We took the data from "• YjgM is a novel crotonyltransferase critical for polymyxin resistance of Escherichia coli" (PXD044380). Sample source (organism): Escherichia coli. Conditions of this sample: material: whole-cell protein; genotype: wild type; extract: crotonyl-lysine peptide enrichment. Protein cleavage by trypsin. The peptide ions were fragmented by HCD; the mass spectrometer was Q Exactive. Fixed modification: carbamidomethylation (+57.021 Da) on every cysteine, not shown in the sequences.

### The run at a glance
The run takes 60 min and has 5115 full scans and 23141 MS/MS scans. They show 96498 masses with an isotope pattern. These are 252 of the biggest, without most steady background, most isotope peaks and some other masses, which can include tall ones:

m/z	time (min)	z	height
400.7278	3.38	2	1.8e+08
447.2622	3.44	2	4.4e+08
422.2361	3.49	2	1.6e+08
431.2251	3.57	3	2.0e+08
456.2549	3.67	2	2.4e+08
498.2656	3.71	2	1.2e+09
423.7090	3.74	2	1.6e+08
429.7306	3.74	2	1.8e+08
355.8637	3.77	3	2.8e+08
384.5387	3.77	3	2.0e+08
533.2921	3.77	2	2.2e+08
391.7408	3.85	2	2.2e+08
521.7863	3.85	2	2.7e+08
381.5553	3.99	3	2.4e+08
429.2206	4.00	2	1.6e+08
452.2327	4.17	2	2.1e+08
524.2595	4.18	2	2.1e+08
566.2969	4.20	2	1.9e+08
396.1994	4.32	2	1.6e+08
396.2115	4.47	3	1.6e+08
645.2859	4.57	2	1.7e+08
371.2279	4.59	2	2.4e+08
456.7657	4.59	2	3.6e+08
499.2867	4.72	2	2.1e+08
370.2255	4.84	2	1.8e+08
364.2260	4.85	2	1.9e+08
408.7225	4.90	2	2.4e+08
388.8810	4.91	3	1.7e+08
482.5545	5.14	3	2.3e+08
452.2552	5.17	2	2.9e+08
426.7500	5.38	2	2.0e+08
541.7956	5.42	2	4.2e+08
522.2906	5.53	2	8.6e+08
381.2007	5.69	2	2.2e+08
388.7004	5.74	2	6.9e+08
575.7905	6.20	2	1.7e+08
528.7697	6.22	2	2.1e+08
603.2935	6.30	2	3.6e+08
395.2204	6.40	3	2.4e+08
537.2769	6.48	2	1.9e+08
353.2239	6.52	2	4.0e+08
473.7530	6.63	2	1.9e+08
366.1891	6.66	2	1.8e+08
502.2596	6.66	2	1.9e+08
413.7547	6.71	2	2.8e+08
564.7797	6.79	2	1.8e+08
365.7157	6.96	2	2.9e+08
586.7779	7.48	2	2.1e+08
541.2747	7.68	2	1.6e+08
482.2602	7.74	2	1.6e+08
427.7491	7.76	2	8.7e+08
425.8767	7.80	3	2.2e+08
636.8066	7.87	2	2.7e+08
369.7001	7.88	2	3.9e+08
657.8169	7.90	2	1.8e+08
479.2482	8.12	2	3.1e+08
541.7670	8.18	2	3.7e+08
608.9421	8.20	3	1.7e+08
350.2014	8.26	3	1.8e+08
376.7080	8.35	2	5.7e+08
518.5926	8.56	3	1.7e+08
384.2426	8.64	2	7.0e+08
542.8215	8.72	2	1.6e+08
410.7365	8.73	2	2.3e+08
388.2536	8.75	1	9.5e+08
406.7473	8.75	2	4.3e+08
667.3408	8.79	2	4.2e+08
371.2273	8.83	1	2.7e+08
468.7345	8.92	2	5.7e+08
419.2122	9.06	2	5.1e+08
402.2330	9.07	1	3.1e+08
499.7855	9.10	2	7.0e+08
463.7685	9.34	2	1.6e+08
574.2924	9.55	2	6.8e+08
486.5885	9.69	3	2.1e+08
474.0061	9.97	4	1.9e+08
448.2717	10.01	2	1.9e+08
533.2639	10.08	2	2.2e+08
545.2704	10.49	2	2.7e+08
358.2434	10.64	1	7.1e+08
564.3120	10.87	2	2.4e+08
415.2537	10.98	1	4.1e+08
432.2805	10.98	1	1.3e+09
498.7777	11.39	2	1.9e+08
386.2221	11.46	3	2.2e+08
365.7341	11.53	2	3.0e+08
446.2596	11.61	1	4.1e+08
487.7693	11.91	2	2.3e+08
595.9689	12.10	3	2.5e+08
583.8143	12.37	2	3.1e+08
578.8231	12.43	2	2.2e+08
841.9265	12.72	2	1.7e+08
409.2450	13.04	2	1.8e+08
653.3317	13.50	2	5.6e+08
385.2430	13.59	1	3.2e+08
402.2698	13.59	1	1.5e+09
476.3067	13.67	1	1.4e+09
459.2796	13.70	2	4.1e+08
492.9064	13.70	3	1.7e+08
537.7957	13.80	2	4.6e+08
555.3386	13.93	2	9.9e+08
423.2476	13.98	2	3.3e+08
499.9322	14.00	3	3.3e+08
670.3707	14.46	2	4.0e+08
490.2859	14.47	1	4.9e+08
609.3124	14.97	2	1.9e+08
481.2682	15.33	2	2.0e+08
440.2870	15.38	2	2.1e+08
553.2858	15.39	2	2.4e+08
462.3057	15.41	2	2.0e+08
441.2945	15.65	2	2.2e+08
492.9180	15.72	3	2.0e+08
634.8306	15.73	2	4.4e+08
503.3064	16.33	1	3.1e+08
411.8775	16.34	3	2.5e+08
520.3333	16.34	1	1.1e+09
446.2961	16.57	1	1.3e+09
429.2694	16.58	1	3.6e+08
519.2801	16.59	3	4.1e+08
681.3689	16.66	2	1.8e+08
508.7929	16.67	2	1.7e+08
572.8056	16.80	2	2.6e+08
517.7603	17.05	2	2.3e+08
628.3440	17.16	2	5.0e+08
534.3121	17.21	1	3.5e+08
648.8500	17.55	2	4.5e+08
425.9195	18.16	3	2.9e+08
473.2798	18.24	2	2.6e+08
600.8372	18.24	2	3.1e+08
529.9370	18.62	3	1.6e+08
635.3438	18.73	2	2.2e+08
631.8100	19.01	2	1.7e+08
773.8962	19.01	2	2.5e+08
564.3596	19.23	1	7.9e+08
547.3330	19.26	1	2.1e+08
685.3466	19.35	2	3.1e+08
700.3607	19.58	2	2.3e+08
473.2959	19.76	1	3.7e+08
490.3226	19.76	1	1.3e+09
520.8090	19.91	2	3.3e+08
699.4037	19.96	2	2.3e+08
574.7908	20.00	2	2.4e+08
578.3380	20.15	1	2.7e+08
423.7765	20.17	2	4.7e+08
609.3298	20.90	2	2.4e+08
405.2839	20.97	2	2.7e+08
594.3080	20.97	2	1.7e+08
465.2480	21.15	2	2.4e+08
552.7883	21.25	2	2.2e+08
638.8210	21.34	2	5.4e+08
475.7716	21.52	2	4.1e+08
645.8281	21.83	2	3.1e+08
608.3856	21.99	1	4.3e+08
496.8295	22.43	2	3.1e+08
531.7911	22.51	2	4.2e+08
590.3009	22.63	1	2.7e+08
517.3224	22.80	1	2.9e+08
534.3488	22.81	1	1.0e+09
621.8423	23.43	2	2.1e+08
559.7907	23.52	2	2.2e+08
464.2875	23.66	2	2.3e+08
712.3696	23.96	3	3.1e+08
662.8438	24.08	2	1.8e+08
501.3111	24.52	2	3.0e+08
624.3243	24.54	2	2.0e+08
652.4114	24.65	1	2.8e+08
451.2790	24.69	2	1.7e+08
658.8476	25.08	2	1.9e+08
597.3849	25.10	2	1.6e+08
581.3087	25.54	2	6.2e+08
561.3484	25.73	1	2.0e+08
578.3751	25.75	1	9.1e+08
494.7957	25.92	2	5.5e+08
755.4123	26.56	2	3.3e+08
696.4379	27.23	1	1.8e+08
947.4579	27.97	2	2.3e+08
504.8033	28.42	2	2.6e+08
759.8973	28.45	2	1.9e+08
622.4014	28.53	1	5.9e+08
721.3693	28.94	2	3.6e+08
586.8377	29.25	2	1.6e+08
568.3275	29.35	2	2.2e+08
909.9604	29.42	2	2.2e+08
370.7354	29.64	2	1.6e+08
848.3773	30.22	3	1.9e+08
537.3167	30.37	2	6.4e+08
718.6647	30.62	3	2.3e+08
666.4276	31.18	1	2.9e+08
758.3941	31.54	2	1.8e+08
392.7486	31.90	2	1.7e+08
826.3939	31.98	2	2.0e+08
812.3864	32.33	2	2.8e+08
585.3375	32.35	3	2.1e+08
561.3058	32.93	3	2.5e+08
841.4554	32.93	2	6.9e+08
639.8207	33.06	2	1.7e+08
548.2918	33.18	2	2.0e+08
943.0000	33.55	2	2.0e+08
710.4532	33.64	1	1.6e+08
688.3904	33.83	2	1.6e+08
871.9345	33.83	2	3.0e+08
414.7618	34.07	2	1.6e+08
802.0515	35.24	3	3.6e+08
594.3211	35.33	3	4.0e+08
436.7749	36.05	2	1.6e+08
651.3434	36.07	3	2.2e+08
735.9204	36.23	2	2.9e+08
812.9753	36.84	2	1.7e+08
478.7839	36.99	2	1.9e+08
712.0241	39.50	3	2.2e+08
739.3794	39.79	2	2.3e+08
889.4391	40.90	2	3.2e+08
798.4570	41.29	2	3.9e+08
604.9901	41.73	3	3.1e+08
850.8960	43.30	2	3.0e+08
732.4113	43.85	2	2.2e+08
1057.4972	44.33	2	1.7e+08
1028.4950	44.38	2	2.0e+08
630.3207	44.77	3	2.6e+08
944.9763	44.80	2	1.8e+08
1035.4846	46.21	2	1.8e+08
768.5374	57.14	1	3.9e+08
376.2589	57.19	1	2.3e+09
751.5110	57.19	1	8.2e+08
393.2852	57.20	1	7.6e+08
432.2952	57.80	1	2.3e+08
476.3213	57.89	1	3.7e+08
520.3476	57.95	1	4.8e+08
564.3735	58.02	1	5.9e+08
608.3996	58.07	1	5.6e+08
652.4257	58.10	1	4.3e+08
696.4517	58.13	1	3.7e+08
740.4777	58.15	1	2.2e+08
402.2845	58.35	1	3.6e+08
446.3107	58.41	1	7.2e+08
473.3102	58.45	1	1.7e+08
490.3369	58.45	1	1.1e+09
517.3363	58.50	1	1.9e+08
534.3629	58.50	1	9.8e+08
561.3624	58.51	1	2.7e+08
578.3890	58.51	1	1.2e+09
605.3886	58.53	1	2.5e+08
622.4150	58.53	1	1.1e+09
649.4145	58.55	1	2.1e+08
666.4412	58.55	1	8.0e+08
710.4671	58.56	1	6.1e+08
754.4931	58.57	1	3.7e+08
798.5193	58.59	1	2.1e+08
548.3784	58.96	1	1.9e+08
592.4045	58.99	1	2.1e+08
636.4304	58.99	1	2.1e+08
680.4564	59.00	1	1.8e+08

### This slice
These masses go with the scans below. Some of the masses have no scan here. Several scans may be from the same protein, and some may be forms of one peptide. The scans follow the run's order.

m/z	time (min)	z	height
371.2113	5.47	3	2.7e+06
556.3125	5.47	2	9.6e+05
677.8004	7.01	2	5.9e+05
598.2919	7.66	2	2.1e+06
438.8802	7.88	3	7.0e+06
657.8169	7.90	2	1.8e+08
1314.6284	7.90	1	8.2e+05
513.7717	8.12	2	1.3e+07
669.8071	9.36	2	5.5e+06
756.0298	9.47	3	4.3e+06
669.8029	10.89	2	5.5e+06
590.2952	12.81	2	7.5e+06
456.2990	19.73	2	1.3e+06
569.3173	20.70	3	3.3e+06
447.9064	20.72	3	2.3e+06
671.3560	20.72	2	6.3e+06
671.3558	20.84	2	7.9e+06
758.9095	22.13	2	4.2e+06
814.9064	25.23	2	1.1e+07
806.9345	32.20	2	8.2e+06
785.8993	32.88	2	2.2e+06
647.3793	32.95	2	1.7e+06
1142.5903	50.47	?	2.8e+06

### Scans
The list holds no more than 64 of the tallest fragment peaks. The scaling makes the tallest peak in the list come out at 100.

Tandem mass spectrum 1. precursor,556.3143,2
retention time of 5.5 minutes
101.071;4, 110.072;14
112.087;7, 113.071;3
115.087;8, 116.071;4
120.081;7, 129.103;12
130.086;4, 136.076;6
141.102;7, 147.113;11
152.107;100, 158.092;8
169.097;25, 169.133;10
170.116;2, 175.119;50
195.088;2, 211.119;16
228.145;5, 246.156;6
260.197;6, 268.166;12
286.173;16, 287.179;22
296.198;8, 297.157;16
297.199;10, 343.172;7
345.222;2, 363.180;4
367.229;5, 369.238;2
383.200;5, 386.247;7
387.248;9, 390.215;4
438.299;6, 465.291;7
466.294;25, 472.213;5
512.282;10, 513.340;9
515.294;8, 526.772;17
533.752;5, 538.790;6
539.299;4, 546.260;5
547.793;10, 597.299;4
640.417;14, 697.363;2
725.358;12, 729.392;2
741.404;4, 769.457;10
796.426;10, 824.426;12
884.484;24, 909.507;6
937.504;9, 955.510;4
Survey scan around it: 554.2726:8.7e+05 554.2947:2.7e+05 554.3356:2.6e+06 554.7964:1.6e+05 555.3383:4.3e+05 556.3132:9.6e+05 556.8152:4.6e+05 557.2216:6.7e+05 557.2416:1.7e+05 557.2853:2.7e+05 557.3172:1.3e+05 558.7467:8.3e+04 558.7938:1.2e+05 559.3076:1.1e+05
What each peak is:
175.119 → y1
884.484 → y7
211.119 → b2-NH3
640.417 → y5
824.426 → b7
725.358 → b6
769.457 → y6
512.282 → y8-NH3 2+
796.426 → a7
937.504 → b8
158.092 → y1-NH3
112.087 → imm R-NH3
343.172 → b3
228.145 → b2
472.213 → b4
363.180 → b6 2+
697.363 → a6
What it could be:
* ARDEGK(cr)VLR	99%
Source protein: Bifunctional aspartokinase/homoserine dehydrogenase 1 (thrA, P00561)

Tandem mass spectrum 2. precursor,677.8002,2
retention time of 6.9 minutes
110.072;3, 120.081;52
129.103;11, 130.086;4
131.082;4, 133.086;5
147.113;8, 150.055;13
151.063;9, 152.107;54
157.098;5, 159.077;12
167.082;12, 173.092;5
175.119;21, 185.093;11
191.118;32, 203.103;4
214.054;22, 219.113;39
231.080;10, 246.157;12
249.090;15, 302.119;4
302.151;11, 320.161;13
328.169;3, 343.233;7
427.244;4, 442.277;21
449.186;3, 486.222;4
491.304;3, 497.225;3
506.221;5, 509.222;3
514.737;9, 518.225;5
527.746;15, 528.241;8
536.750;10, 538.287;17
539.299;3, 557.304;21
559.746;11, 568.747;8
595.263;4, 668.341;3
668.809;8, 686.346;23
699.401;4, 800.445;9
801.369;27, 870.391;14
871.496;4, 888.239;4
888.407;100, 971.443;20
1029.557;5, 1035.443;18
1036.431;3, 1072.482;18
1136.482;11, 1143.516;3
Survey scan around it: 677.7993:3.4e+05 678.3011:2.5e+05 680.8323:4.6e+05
What each peak is:
888.407 → y7
120.081 → imm F
219.113 → b2
191.118 → a2
801.369 → y6
686.346 → y5
442.277 → y3
557.304 → y4
175.119 → y1
971.443 → y8-CH4SO
1035.443 → y8
249.090 → internal TM(ox)
870.391 → y7-H2O
320.161 → b3
246.157 → y2
1136.482 → y9
302.151 → b3-H2O
559.746 → y9-H2O 2+
231.080 → internal TM(ox)-H2O
536.750 → y9-CH4SO 2+
568.747 → y9 2+
173.092 → internal AT
518.225 → y8 2+
595.263 → y10-H2O 2+
486.222 → y8-CH4SO 2+
449.186 → b4-H2O
509.222 → y8-H2O 2+
668.341 → y5-H2O
539.299 → y4-H2O
What it could be:
* FATM(ox)SDEDK(cr)AR	99%
Source protein: Mannonate dehydratase (uxuA, Q8XEG9)

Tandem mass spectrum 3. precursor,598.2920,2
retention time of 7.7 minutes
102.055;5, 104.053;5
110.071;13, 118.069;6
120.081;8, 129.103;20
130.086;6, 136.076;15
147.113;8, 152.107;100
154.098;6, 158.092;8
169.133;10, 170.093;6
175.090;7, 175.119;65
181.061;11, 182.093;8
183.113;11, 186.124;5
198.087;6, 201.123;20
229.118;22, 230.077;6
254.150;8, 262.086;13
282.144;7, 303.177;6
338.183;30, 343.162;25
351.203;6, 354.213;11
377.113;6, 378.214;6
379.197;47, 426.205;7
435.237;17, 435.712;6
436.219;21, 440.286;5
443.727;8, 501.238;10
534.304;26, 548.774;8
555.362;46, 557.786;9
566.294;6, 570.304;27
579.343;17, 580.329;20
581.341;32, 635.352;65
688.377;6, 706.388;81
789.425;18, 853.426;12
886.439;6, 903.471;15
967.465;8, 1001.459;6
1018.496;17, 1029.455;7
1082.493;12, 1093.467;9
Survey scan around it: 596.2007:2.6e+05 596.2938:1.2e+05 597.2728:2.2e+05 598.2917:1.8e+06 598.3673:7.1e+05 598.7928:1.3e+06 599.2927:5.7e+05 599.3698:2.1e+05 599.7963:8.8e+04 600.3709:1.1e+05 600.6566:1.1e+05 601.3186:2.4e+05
What each peak is:
706.388 → y5
635.352 → y4
175.119 → y1
338.183 → y2
534.304 → y3
343.162 → b3
229.118 → b2
201.123 → a2
789.425 → y6-CH4SO
1018.496 → y8-CH4SO
136.076 → imm Y
903.471 → y7-CH4SO
853.426 → y6
1082.493 → y8
967.465 → y7
158.092 → y1-NH3
377.113 → internal DNM(ox)
566.294 → precursor-CH4SO 2+
688.377 → y5-H2O
104.053 → imm M
What it could be:
* LDNM(ox)ATK(cr)YR	99%
Source protein: Major outer membrane lipoprotein Lpp (lpp, P69778)

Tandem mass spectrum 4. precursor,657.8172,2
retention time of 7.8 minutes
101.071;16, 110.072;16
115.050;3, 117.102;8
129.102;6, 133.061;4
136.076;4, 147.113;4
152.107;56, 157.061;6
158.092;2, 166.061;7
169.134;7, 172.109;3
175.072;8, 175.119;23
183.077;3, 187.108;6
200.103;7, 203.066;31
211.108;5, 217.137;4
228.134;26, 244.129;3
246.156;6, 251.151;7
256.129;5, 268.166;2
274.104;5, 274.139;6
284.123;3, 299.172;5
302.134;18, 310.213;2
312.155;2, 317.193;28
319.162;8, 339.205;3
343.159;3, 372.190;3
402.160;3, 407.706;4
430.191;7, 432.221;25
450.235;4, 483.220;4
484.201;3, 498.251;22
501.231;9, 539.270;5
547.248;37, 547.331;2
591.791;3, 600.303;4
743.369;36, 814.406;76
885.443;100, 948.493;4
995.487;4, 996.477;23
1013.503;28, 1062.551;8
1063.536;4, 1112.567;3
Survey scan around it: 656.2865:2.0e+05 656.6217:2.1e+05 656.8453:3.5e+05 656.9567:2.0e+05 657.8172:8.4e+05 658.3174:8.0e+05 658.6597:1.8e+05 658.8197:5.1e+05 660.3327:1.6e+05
What each peak is:
885.443 → y8
814.406 → y7
547.248 → y5
743.369 → y6
203.066 → b2
1013.503 → y9
317.193 → y3
228.134 → internal VQ
432.221 → y4
996.477 → y9-NH3
175.119 → y1
498.251 → y9-H2O 2+
302.134 → b3
101.071 → imm Q
501.231 → b5
175.072 → a2
430.191 → b4
200.103 → internal QA
246.156 → y2
274.139 → a3
299.172 → internal VQA
995.487 → y9-H2O
483.220 → b5-H2O
407.706 → y7 2+
1112.567 → y10
172.109 → internal QA-CO
484.201 → b5-NH3
343.159 → internal DVQ
339.205 → internal AAK(cr)
372.190 → y6 2+
284.123 → b3-H2O
268.166 → internal AK(cr)
312.155 → internal K(cr)D
158.092 → y1-NH3
What it could be:
* SDVQAAK(cr)DDAAR	99%
Source protein: Major outer membrane lipoprotein Lpp (lpp, P69778)

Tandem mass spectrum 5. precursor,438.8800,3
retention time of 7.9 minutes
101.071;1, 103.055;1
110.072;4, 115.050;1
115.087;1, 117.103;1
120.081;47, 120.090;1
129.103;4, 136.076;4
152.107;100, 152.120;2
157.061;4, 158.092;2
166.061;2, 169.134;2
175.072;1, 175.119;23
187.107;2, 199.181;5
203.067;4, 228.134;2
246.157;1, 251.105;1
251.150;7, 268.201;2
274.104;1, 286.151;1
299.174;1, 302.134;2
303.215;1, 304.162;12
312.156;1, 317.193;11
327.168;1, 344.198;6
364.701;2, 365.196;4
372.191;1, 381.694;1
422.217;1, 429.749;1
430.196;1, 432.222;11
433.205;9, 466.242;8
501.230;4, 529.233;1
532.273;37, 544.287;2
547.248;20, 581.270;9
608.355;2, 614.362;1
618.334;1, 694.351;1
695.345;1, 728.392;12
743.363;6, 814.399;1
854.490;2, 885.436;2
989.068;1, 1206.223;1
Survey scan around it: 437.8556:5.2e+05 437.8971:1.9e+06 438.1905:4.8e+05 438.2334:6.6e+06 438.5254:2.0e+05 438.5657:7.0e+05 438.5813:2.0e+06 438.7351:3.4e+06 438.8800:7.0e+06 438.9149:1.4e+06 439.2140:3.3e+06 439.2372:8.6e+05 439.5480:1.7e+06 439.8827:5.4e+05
The same neutral mass as scan 4, in a different charge state and at about the same time. Shared peaks include scan 4's y2, y3, y4, y5, y6, y6 2+, y7 and y8.
What each peak is:
175.119 → y1
547.248 → y5
432.222 → y4
317.193 → y3
433.205 → precursor-NH3 3+
743.363 → y6
203.067 → b2
501.230 → b5
158.092 → y1-NH3
302.134 → b3
885.436 → y8
175.072 → a2
814.399 → y7
430.196 → b4
246.157 → y2
529.233 → y5-H2O
372.191 → y6 2+
299.174 → internal VQA
101.071 → imm Q
What it could be:
* SDVQAAK(cr)DDAAR	99%
Source protein: Major outer membrane lipoprotein Lpp (lpp, P69778)

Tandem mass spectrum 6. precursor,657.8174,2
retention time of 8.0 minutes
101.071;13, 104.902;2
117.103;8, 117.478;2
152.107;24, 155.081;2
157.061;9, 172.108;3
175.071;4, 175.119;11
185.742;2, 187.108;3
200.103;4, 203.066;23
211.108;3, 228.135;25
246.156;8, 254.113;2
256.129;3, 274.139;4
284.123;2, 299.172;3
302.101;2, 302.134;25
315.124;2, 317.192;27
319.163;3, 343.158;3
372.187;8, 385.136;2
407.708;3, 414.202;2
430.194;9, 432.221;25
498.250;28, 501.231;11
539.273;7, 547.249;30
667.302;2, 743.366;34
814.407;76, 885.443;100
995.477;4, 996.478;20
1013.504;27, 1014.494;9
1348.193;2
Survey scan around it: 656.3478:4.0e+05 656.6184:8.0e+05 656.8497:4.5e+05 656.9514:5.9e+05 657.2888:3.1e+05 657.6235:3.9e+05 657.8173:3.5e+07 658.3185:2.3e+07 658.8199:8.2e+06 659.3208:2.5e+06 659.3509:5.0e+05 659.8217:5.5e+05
Same precursor as scan 4 and at about the same time. Recurring here: that scan's y4, y5, y6, y6 2+, y7, y7 2+, y8 and y9.
What each peak is:
885.443 → y8
814.407 → y7
743.366 → y6
547.249 → y5
498.250 → y9-H2O 2+
317.192 → y3
1013.504 → y9
302.134 → b3
228.135 → internal VQ
432.221 → y4
203.066 → b2
996.478 → y9-NH3
101.071 → imm Q
501.231 → b5
175.119 → y1
430.194 → b4
246.156 → y2
372.187 → y6 2+
200.103 → internal QA
274.139 → a3
175.071 → a2
407.708 → y7 2+
299.172 → internal VQA
172.108 → internal QA-CO
343.158 → internal DVQ
302.101 → internal DDA
414.202 → internal DVQA
284.123 → b3-H2O
What it could be:
* SDVQAAK(cr)DDAAR	99%
Source protein: Major outer membrane lipoprotein Lpp (lpp, P69778)

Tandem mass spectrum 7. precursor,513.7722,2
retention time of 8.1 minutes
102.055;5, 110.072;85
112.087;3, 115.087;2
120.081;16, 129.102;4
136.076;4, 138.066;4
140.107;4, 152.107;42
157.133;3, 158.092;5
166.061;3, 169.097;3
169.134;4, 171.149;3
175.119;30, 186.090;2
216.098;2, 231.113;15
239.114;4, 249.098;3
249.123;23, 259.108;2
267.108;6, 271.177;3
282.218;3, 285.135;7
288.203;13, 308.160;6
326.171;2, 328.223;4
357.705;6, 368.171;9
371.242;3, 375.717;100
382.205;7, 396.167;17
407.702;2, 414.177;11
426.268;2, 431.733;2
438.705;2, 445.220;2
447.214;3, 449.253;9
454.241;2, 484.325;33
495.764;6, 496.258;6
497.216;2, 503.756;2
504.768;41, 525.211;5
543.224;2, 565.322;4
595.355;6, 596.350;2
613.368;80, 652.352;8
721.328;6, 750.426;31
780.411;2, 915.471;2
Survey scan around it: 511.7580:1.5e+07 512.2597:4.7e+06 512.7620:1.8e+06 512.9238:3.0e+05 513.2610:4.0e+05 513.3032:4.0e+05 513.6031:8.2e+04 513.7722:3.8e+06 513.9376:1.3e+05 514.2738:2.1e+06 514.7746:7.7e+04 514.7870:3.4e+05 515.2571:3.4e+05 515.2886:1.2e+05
What each peak is:
375.717 → y5 2+
110.072 → imm H
613.368 → y4
504.768 → precursor-H2O 2+
484.325 → y3
750.426 → y5
175.119 → y1
249.123 → a2
396.167 → b3-H2O
120.081 → imm F
288.203 → y2
414.177 → b3
449.253 → y6 2+
285.135 → internal FH
267.108 → internal HE
595.355 → y4-H2O
308.160 → internal EK(cr)-H2O
721.328 → b5-H2O
158.092 → y1-NH3
525.211 → b4-H2O
102.055 → a1
239.114 → internal HE-CO
112.087 → imm R-NH3
249.098 → internal HE-H2O
271.177 → y2-NH3
326.171 → internal EK(cr)
543.224 → b4
259.108 → b2-H2O
What it could be:
* EFHEK(cr)LR	99%
Source protein: Sigma factor-binding protein Crl (crl, P24251)

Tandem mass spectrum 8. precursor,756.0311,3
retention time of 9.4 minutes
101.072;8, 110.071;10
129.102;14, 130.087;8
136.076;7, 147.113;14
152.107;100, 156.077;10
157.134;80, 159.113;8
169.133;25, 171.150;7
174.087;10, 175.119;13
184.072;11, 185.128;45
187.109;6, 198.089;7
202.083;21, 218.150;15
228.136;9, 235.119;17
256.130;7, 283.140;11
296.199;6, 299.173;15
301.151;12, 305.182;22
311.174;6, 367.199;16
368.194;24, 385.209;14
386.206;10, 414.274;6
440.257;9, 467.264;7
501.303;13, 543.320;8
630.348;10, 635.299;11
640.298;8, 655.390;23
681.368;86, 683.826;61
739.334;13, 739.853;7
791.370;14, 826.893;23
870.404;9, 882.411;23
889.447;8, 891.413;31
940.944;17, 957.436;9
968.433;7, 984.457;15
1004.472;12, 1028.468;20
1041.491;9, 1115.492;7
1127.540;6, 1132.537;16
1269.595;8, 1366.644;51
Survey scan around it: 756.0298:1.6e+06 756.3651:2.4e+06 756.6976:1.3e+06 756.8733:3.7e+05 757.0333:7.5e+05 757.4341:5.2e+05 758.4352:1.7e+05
What each peak is:
157.134 → a2
683.826 → y11 2+
1366.644 → y11
185.128 → b2
891.413 → y15 2+
368.194 → b4-H2O
882.411 → y15-H2O 2+
826.893 → y14 2+
305.182 → y3
202.083 → internal NS
235.119 → internal PH
940.944 → y16 2+
1132.537 → y9
218.150 → y2
299.173 → b3
984.457 → y17 2+
147.113 → y1
129.102 → y1-H2O
791.370 → y13 2+
501.303 → y4
739.334 → y12-NH3 2+
1004.472 → y8
301.151 → internal NSV
184.072 → internal NS-H2O
635.299 → y10 2+
283.140 → internal NSV-H2O
386.206 → b4
174.087 → internal NS-CO
110.071 → imm H
630.348 → y5
228.136 → internal LN
1041.491 → y18 2+
101.072 → imm Q
889.447 → y7
1269.595 → y10
130.087 → y1-NH3
159.113 → internal SV-CO
467.264 → b5-H2O
187.109 → internal SV
What it could be:
* ALNSVEASQPHQDQMEK(cr)SAK	99%
Source protein: Protein phosphatase CheZ (cheZ, Q8XCG0)

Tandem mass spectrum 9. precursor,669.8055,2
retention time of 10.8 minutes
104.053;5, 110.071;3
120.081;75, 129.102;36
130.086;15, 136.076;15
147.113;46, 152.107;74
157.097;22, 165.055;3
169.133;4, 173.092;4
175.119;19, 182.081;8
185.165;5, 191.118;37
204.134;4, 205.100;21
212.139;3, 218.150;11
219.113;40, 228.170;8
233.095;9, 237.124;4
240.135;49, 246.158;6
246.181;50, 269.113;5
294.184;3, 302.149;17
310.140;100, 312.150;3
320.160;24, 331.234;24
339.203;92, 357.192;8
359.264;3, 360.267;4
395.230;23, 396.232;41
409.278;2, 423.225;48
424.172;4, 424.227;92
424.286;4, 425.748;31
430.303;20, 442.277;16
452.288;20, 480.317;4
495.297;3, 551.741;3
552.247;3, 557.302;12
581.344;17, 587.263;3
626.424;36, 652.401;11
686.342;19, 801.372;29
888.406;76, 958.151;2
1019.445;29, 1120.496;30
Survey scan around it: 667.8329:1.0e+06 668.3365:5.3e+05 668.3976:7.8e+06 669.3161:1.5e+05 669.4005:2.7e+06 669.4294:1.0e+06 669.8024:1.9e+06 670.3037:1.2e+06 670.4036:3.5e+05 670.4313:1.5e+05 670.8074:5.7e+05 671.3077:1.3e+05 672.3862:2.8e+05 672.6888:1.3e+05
Compared with scan 2, the neutral mass is about 15.99 Da lighter. The peaks in common include scan 2's b3, y1, y2, y3, y4, y5, y6 and y7. Moved by the same mass: that scan's y8 to 1019.445, y9 to 1120.496.
What each peak is:
888.406 → y7
120.081 → imm F
219.113 → b2
191.118 → a2
1120.496 → y9
1019.445 → y8
801.372 → y6
320.160 → b3
686.342 → y5
175.119 → y1
302.149 → b3-H2O
442.277 → y3
557.302 → y4
246.158 → y2
104.053 → imm M
552.247 → y9-H2O 2+ iso1
587.263 → y10-H2O 2+
551.741 → y9-H2O 2+
What it could be:
* FATMSDEDK(cr)AR	99%
Source protein: Mannonate dehydratase (uxuA, Q8XEG9)

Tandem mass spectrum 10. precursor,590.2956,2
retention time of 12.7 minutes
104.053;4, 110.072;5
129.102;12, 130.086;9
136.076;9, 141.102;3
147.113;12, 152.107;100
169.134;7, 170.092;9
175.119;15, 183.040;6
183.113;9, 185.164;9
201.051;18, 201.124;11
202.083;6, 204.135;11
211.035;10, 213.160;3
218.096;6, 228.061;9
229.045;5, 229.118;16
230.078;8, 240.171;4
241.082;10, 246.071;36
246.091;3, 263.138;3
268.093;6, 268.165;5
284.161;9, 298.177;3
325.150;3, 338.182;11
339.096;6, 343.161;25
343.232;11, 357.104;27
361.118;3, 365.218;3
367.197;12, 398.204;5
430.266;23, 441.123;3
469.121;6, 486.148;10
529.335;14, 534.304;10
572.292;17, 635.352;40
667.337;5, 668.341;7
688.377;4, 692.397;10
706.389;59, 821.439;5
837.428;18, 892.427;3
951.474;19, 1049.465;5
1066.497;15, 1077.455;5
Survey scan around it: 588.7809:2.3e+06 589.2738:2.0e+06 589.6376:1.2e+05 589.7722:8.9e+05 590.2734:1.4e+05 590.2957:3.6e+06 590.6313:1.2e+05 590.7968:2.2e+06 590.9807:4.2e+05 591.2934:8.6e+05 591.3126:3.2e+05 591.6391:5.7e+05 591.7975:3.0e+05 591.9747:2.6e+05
Relative to scan 3, this peptide measures about 15.99 Da lighter. Recurring here: that scan's b2, b3, y1, y2, y3, y4 and y5. Shifted by that mass: scan 3's y6 to 837.428, y7 to 951.474, y8 to 1066.497.
What each peak is:
706.389 → y5
635.352 → y4
343.161 → b3
951.474 → y7
837.428 → y6
229.118 → b2
1066.497 → y8
175.119 → y1
201.124 → a2
338.182 → y2
534.304 → y3
136.076 → imm Y
1049.465 → y8-NH3
688.377 → y5-H2O
104.053 → imm M
361.118 → internal DNM
325.150 → b3-H2O
What it could be:
* LDNMATK(cr)YR	99%
Source protein: Major outer membrane lipoprotein Lpp (lpp, P69778)

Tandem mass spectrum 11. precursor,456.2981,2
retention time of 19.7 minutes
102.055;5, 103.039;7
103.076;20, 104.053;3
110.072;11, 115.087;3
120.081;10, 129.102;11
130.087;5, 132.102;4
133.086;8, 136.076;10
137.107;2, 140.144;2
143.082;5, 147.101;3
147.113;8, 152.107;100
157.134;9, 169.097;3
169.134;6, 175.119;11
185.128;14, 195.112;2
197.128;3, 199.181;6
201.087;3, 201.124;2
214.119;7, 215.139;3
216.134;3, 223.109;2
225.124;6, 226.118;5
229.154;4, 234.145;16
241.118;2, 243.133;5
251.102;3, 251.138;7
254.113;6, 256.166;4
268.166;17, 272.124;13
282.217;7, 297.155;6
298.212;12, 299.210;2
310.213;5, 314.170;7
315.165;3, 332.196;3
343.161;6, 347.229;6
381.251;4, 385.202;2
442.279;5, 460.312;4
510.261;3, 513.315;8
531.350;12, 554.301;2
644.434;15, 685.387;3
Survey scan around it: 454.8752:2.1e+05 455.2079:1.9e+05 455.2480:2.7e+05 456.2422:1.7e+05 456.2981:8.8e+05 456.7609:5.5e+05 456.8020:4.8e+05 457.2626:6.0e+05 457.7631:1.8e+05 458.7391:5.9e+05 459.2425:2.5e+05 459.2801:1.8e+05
What each peak is:
268.166 → b3
234.145 → y2
644.434 → y6
531.350 → y5
129.102 → y1-H2O
147.113 → y1
347.229 → y3
130.087 → y1-NH3
381.251 → b4
460.312 → y4
216.134 → y2-H2O
What it could be:
* GLPLALISK	99%
Source protein: Protein RhsA (rhsA, P16916)

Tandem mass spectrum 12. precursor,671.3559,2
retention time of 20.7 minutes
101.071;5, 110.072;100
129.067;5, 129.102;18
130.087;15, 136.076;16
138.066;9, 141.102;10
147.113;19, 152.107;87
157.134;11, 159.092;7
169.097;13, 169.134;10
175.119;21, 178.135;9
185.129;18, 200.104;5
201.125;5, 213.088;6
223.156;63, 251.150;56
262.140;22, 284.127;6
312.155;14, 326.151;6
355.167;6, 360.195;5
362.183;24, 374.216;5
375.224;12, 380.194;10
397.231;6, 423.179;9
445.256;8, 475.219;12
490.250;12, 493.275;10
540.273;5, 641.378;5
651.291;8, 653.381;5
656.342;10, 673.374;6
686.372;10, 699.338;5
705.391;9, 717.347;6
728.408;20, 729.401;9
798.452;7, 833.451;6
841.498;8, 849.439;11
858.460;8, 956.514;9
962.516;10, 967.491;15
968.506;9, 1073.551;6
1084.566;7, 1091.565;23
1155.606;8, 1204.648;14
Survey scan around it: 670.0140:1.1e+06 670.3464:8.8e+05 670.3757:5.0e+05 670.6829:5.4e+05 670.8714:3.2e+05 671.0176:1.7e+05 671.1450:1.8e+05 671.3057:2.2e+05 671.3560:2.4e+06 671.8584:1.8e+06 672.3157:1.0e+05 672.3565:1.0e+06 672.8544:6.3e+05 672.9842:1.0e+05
What each peak is:
110.072 → imm H
223.156 → a2
251.150 → b2
362.183 → b3-H2O
1091.565 → y8
262.140 → y2
147.113 → y1
129.102 → y1-H2O
136.076 → imm Y
967.491 → b7
130.087 → y1-NH3
1204.648 → y9
312.155 → internal K(cr)D
375.224 → y3
475.219 → internal YK(cr)D
490.250 → y4
849.439 → y6
656.342 → b5
380.194 → b3
493.275 → b4
962.516 → y7
686.372 → y5
1073.551 → y8-H2O
360.195 → internal YK(cr)
What it could be:
* HLELYK(cr)DIDK	99%
Source protein: Mannonate dehydratase (uxuA, Q8XEG9)

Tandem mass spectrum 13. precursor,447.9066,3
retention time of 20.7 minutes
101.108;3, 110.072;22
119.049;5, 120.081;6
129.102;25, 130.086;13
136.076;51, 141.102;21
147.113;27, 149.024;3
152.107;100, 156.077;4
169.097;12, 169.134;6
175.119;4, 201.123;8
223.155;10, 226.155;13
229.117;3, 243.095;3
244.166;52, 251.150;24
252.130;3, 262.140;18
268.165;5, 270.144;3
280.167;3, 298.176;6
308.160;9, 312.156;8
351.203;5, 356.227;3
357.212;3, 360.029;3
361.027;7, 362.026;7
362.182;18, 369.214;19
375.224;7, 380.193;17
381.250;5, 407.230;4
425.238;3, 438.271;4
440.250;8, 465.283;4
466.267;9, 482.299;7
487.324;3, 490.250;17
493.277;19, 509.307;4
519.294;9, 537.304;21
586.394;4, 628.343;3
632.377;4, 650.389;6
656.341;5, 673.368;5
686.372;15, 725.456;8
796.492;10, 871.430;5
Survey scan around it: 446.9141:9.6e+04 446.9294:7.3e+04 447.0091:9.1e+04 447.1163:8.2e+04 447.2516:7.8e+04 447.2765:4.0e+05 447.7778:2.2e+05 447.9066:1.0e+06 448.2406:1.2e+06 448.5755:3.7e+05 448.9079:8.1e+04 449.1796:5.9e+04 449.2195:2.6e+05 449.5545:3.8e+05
Same neutral mass as scan 12, in a different charge state and at about the same time. Shared peaks include scan 12's b3, b4, b5, y1, y2, y3, y4 and y5.
What each peak is:
136.076 → imm Y
147.113 → y1
129.102 → y1-H2O
251.150 → b2
110.072 → imm H
493.277 → b4
362.182 → b3-H2O
262.140 → y2
380.193 → b3
490.250 → y4
686.372 → y5
130.086 → y1-NH3
223.155 → a2
375.224 → y3
656.341 → b5
465.283 → a4
425.238 → internal K(cr)DI
357.212 → y3-H2O
101.108 → imm K
628.343 → a5
What it could be:
* HLELYK(cr)DIDK	99%
Source protein: Mannonate dehydratase (uxuA, Q8XEG9)

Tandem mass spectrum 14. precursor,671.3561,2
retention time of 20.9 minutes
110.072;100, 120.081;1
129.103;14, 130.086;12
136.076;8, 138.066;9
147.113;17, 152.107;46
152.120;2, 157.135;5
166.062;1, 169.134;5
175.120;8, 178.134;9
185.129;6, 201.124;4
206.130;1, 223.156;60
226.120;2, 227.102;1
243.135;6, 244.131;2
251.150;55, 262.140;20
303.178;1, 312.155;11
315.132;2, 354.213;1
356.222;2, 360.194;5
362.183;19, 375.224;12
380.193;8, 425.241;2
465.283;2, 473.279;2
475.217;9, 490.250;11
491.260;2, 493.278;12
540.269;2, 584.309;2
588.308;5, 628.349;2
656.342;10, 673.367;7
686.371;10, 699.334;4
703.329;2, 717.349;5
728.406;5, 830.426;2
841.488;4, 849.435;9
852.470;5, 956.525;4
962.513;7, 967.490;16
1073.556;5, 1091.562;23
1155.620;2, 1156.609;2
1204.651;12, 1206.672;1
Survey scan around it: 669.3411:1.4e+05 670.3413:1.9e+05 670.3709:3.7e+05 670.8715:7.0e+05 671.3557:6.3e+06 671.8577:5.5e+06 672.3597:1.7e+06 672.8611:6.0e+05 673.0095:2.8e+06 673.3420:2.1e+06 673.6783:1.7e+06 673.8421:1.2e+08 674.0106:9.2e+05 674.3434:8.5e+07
Same neutral mass as scan 13, at another charge and at about the same time. Shared peaks include scan 13's b3, b4, b5, y1, y2, y3, y4 and y5.
What each peak is:
110.072 → imm H
223.156 → a2
251.150 → b2
1091.562 → y8
262.140 → y2
362.183 → b3-H2O
147.113 → y1
967.490 → b7
129.103 → y1-H2O
1204.651 → y9
493.278 → b4
375.224 → y3
130.086 → y1-NH3
312.155 → internal K(cr)D
490.250 → y4
656.342 → b5
686.371 → y5
475.217 → internal YK(cr)D
849.435 → y6
380.193 → b3
136.076 → imm Y
962.513 → y7
243.135 → internal LE
588.308 → internal LYK(cr)D
852.470 → b6
360.194 → internal YK(cr)
1073.556 → y8-H2O
465.283 → a4
244.131 → y2-H2O
540.269 → internal K(cr)DID
473.279 → internal LYK(cr)
628.349 → a5
425.241 → internal K(cr)DI
What it could be:
* HLELYK(cr)DIDK	99%
Source protein: Mannonate dehydratase (uxuA, Q8XEG9)

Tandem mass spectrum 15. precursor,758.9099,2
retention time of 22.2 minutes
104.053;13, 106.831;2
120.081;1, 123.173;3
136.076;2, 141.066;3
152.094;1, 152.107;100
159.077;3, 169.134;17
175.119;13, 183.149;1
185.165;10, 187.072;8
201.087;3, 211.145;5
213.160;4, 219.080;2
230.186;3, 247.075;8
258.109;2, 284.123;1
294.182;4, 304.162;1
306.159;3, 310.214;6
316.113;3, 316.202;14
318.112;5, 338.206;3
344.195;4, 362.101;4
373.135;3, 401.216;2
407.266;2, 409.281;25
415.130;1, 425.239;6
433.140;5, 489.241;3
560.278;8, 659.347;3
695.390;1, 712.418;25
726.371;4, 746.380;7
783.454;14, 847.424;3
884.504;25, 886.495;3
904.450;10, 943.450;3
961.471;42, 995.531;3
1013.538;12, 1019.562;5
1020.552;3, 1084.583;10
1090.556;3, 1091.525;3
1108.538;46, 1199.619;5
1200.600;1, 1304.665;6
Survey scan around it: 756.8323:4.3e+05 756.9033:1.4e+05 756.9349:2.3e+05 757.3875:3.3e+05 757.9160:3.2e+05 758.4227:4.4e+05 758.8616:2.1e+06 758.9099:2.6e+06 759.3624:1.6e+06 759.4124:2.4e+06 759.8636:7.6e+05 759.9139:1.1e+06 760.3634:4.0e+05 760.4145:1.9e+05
What each peak is:
1108.538 → y11
961.471 → y10
409.281 → b3
175.119 → y1
185.165 → a2
904.450 → y9
560.278 → y5
746.380 → y7
1304.665 → y12
213.160 → b2
489.241 → y4
943.450 → y10-H2O
659.347 → y6
847.424 → y8
401.216 → internal K(cr)FG
304.162 → y2
120.081 → imm F
What it could be:
* VLK(cr)FGGTSVANAER	99%
Source protein: Bifunctional aspartokinase/homoserine dehydrogenase 1 (thrA, P00561)

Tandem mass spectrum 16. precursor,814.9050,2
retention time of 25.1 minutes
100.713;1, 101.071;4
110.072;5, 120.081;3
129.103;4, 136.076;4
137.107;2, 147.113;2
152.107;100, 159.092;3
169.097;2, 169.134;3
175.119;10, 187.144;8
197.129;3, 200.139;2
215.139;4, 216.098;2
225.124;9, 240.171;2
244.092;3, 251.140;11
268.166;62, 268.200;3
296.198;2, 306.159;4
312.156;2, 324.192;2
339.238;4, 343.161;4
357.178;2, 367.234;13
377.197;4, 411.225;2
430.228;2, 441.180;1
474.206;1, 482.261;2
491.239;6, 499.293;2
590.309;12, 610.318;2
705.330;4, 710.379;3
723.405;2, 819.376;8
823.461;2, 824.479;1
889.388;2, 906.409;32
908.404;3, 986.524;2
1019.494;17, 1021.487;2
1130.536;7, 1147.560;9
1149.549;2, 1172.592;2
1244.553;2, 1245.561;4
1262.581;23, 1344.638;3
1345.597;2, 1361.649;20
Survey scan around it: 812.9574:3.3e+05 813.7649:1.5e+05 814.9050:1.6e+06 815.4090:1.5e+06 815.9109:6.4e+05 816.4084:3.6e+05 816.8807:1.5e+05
What each peak is:
268.166 → b2
906.409 → y8
1262.581 → y11
1361.649 → y12
1019.494 → y9
367.234 → b3
590.309 → y5
251.140 → b2-NH3
175.119 → y1
1147.560 → y10
819.376 → y7
1130.536 → y10-NH3
491.239 → y4
343.161 → internal VDQ
101.071 → imm Q
705.330 → y6
377.197 → y3
339.238 → a3
1245.561 → y11-NH3
306.159 → y2
268.200 → internal K(cr)V-CO
244.092 → internal DQ
296.198 → internal K(cr)V
610.318 → b5
357.178 → internal DQL
411.225 → internal K(cr)VD
1021.487 → b9-H2O
482.261 → b4
889.388 → y8-NH3
723.405 → b6
240.171 → a2
216.098 → internal DQ-CO
What it could be:
* AK(cr)VDQLSNDVNAMR	90%
Source protein: Major outer membrane lipoprotein Lpp (lpp, P69778)

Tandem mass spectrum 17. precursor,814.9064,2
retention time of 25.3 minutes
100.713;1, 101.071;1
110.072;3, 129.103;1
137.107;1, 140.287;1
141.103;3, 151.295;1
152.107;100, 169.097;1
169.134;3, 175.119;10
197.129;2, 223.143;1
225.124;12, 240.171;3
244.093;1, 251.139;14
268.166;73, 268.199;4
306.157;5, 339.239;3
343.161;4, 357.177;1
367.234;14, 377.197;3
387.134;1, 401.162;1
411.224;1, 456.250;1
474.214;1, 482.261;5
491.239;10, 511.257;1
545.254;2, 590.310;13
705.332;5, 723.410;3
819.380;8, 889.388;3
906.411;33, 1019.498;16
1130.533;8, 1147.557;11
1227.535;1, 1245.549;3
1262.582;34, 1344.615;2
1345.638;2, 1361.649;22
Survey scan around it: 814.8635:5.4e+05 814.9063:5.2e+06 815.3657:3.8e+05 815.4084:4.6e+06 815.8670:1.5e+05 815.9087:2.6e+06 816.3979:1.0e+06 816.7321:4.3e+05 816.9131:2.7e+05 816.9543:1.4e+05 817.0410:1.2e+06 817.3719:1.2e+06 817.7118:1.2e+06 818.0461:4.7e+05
Same precursor as scan 16 and at about the same time. The peaks in common include scan 16's y5, y6, y7, y8, y9, y10, y11 and y12.
What each peak is:
268.166 → b2
1262.582 → y11
906.411 → y8
1361.649 → y12
1019.498 → y9
251.139 → b2-NH3
367.234 → b3
590.310 → y5
1147.557 → y10
175.119 → y1
491.239 → y4
819.380 → y7
1130.533 → y10-NH3
705.332 → y6
306.157 → y2
482.261 → b4
343.161 → internal VDQ
377.197 → y3
339.239 → a3
240.171 → a2
889.388 → y8-NH3
1245.549 → y11-NH3
723.410 → b6
1344.615 → y12-NH3
244.093 → internal DQ
474.214 → y4-NH3
101.071 → imm Q
357.177 → internal DQL
411.224 → internal K(cr)VD
511.257 → b9-H2O 2+
What it could be:
* AK(cr)VDQLSNDVNAMR	90%
Source protein: Major outer membrane lipoprotein Lpp (lpp, P69778)

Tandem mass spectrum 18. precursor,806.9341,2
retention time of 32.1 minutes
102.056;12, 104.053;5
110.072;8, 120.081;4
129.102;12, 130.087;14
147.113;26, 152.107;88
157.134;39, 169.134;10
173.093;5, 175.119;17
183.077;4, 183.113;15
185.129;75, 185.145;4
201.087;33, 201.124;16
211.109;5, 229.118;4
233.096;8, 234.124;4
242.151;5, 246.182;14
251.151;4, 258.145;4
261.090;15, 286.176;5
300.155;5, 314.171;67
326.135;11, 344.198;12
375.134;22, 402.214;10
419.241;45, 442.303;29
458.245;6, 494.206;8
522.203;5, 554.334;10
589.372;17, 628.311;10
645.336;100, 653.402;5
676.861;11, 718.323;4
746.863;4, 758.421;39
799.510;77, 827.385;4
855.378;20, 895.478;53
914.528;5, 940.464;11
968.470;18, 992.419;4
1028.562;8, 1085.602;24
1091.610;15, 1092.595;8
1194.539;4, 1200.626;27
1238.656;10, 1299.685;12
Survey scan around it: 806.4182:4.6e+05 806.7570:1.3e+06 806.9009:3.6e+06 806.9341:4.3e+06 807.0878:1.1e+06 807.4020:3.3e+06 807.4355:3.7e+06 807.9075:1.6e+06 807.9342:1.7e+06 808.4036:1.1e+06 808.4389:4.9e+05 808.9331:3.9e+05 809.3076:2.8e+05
What each peak is:
799.510 → y6
185.129 → b2
314.171 → b3
157.134 → a2
442.303 → y3
1200.626 → y10
147.113 → y1
1085.602 → y9
589.372 → y4
246.182 → y2
130.087 → y1-NH3
102.056 → imm E
1299.685 → y11
129.102 → y1-H2O
554.334 → internal PLFK(cr)
914.528 → y7
286.176 → a3
300.155 → internal AEV
653.402 → internal PLFK(cr)V
120.081 → imm F
What it could be:
* IAEVDGNDPLFK(cr)VK	99%
Source protein: Bifunctional aspartokinase/homoserine dehydrogenase 1 (thrA, P00561)

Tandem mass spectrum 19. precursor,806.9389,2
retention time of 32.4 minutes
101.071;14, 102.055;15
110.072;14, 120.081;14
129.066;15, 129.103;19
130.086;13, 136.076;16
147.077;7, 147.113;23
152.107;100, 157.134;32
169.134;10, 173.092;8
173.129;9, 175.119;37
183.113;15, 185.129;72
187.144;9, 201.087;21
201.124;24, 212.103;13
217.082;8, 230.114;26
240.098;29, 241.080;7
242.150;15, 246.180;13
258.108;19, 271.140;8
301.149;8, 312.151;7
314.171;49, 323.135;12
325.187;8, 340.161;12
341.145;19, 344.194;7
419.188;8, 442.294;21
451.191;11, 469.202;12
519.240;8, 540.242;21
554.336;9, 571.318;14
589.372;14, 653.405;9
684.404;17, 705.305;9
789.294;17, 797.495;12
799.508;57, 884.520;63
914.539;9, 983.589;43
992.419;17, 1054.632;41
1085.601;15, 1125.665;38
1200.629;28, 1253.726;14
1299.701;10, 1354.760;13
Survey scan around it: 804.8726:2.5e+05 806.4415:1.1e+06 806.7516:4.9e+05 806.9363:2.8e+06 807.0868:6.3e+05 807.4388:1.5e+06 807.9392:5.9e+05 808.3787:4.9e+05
Same precursor as scan 18 and at about the same time. The peaks in common include that scan's y1, y2, y4, y6, y7, y9, y10 and y11.
What each peak is:
185.129 → b2
799.508 → y6
314.171 → b3
157.134 → a2
1200.629 → y10
147.113 → y1
129.103 → y1-H2O
102.055 → imm E
1085.601 → y9
120.081 → imm F
589.372 → y4
246.180 → y2
130.086 → y1-NH3
1299.701 → y11
554.336 → internal PLFK(cr)
914.539 → y7
653.405 → internal PLFK(cr)V
What it could be:
* IAEVDGNDPLFK(cr)VK	90%
Source protein: Bifunctional aspartokinase/homoserine dehydrogenase 1 (thrA, P00561)

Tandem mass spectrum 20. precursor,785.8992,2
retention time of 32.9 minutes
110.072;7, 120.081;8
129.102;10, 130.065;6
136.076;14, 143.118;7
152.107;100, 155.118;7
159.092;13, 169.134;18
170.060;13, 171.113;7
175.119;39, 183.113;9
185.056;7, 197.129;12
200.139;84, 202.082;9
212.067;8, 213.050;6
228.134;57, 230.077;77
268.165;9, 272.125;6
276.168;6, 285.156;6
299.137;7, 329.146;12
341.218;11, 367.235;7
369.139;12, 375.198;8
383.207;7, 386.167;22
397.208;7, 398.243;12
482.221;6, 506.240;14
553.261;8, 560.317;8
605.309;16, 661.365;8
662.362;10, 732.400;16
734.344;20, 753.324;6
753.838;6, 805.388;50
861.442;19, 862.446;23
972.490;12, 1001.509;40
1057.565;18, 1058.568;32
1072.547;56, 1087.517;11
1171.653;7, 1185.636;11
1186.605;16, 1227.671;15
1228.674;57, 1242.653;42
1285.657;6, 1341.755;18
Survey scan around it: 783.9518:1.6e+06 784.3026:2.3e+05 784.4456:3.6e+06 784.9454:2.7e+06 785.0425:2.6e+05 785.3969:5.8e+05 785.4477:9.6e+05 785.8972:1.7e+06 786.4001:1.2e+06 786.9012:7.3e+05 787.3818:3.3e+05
What each peak is:
230.077 → b2
1072.547 → y9
805.388 → y7
1242.653 → y11
1001.509 → y8
175.119 → y1
386.167 → b4
734.344 → y6
605.309 → y5
506.240 → y4
329.146 → b3
369.139 → b4-NH3
1185.636 → y10
341.218 → internal VGLA
662.362 → y12-H2O 2+
202.082 → a2
553.261 → b6-NH3
375.198 → y3
212.067 → b2-H2O
397.208 → internal K(cr)AE
482.221 → b5-NH3
213.050 → b2-NH3
What it could be:
* DNVGLAK(cr)AEVMAER	99%
Source protein: tRNA threonylcarbamoyladenosine dehydratase (tcdA, Q46927)

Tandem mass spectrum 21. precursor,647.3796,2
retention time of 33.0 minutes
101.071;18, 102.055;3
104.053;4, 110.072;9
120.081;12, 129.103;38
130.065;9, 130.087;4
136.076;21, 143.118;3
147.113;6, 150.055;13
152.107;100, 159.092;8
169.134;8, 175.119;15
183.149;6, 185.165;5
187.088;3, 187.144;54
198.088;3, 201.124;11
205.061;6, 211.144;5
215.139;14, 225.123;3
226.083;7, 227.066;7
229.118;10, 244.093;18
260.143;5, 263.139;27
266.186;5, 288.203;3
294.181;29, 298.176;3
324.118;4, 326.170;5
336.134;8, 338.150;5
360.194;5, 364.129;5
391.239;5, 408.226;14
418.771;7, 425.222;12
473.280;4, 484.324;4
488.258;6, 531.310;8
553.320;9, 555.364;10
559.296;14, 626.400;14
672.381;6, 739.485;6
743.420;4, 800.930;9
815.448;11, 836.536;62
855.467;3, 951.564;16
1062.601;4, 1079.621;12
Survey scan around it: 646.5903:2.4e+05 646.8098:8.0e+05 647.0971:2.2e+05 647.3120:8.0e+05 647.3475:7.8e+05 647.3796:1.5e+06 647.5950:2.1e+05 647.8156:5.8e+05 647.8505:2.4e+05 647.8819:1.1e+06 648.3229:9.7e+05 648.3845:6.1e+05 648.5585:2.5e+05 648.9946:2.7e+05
What each peak is:
836.536 → y7
187.144 → a2
101.071 → imm Q
951.564 → y8
175.119 → y1
215.139 → b2
626.400 → y5
1079.621 → y9
555.364 → y4
531.310 → y9-H2O 2+
418.771 → y7 2+
739.485 → y6
326.170 → b3-NH3
484.324 → y3
1062.601 → y9-NH3
288.203 → y2
What it could be:
* TIQDPLAAK(cr)LR	99%
Source protein: tRNA threonylcarbamoyladenosine dehydratase (tcdA, Q46927)

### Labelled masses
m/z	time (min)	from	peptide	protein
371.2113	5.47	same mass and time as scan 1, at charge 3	ARDEGK(cr)VLR	thrA
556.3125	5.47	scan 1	ARDEGK(cr)VLR	thrA
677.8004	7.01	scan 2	FATM(ox)SDEDK(cr)AR	uxuA
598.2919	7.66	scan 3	LDNM(ox)ATK(cr)YR	lpp
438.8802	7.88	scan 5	SDVQAAK(cr)DDAAR	lpp
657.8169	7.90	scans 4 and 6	SDVQAAK(cr)DDAAR	lpp
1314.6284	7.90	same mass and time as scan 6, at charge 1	SDVQAAK(cr)DDAAR	lpp
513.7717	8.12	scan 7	EFHEK(cr)LR	crl
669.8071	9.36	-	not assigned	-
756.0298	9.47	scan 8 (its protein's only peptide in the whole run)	ALNSVEASQPHQDQMEK(cr)SAK	cheZ (rests on one peptide)
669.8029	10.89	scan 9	FATMSDEDK(cr)AR	uxuA
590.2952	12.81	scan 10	LDNMATK(cr)YR	lpp
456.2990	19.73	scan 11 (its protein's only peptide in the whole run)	GLPLALISK	rhsA (rests on one peptide)
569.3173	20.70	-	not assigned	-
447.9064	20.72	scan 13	HLELYK(cr)DIDK	uxuA
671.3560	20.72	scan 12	HLELYK(cr)DIDK	uxuA
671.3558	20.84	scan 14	HLELYK(cr)DIDK	uxuA
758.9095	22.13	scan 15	VLK(cr)FGGTSVANAER	thrA
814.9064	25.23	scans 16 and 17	AK(cr)VDQLSNDVNAMR	lpp
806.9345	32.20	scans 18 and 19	IAEVDGNDPLFK(cr)VK	thrA
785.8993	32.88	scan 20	DNVGLAK(cr)AEVMAER	tcdA
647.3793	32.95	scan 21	TIQDPLAAK(cr)LR	tcdA
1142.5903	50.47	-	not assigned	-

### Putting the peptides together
- Scans 1, 15, 18 and 19: 3 peptides of Bifunctional aspartokinase/homoserine dehydrogenase 1 (thrA, P00561). These scans cover residues 3-16, 736-744 and 759-772 of its 820 residues.
- Scans 2, 9, 12, 13 and 14: 2 peptides of Mannonate dehydratase (uxuA, Q8XEG9). These scans cover residues 162-172 and 196-205 of its 394 residues.
- Scans 3, 4, 5, 6, 10, 16 and 17: 3 peptides of Major outer membrane lipoprotein Lpp (lpp, P69778). These scans cover residues 39-64 and 69-77 of its 78 residues.
- Scans 20 and 21: 2 peptides of tRNA threonylcarbamoyladenosine dehydratase (tcdA, Q46927). These scans cover residues 79-92 and 172-182 of its 268 residues.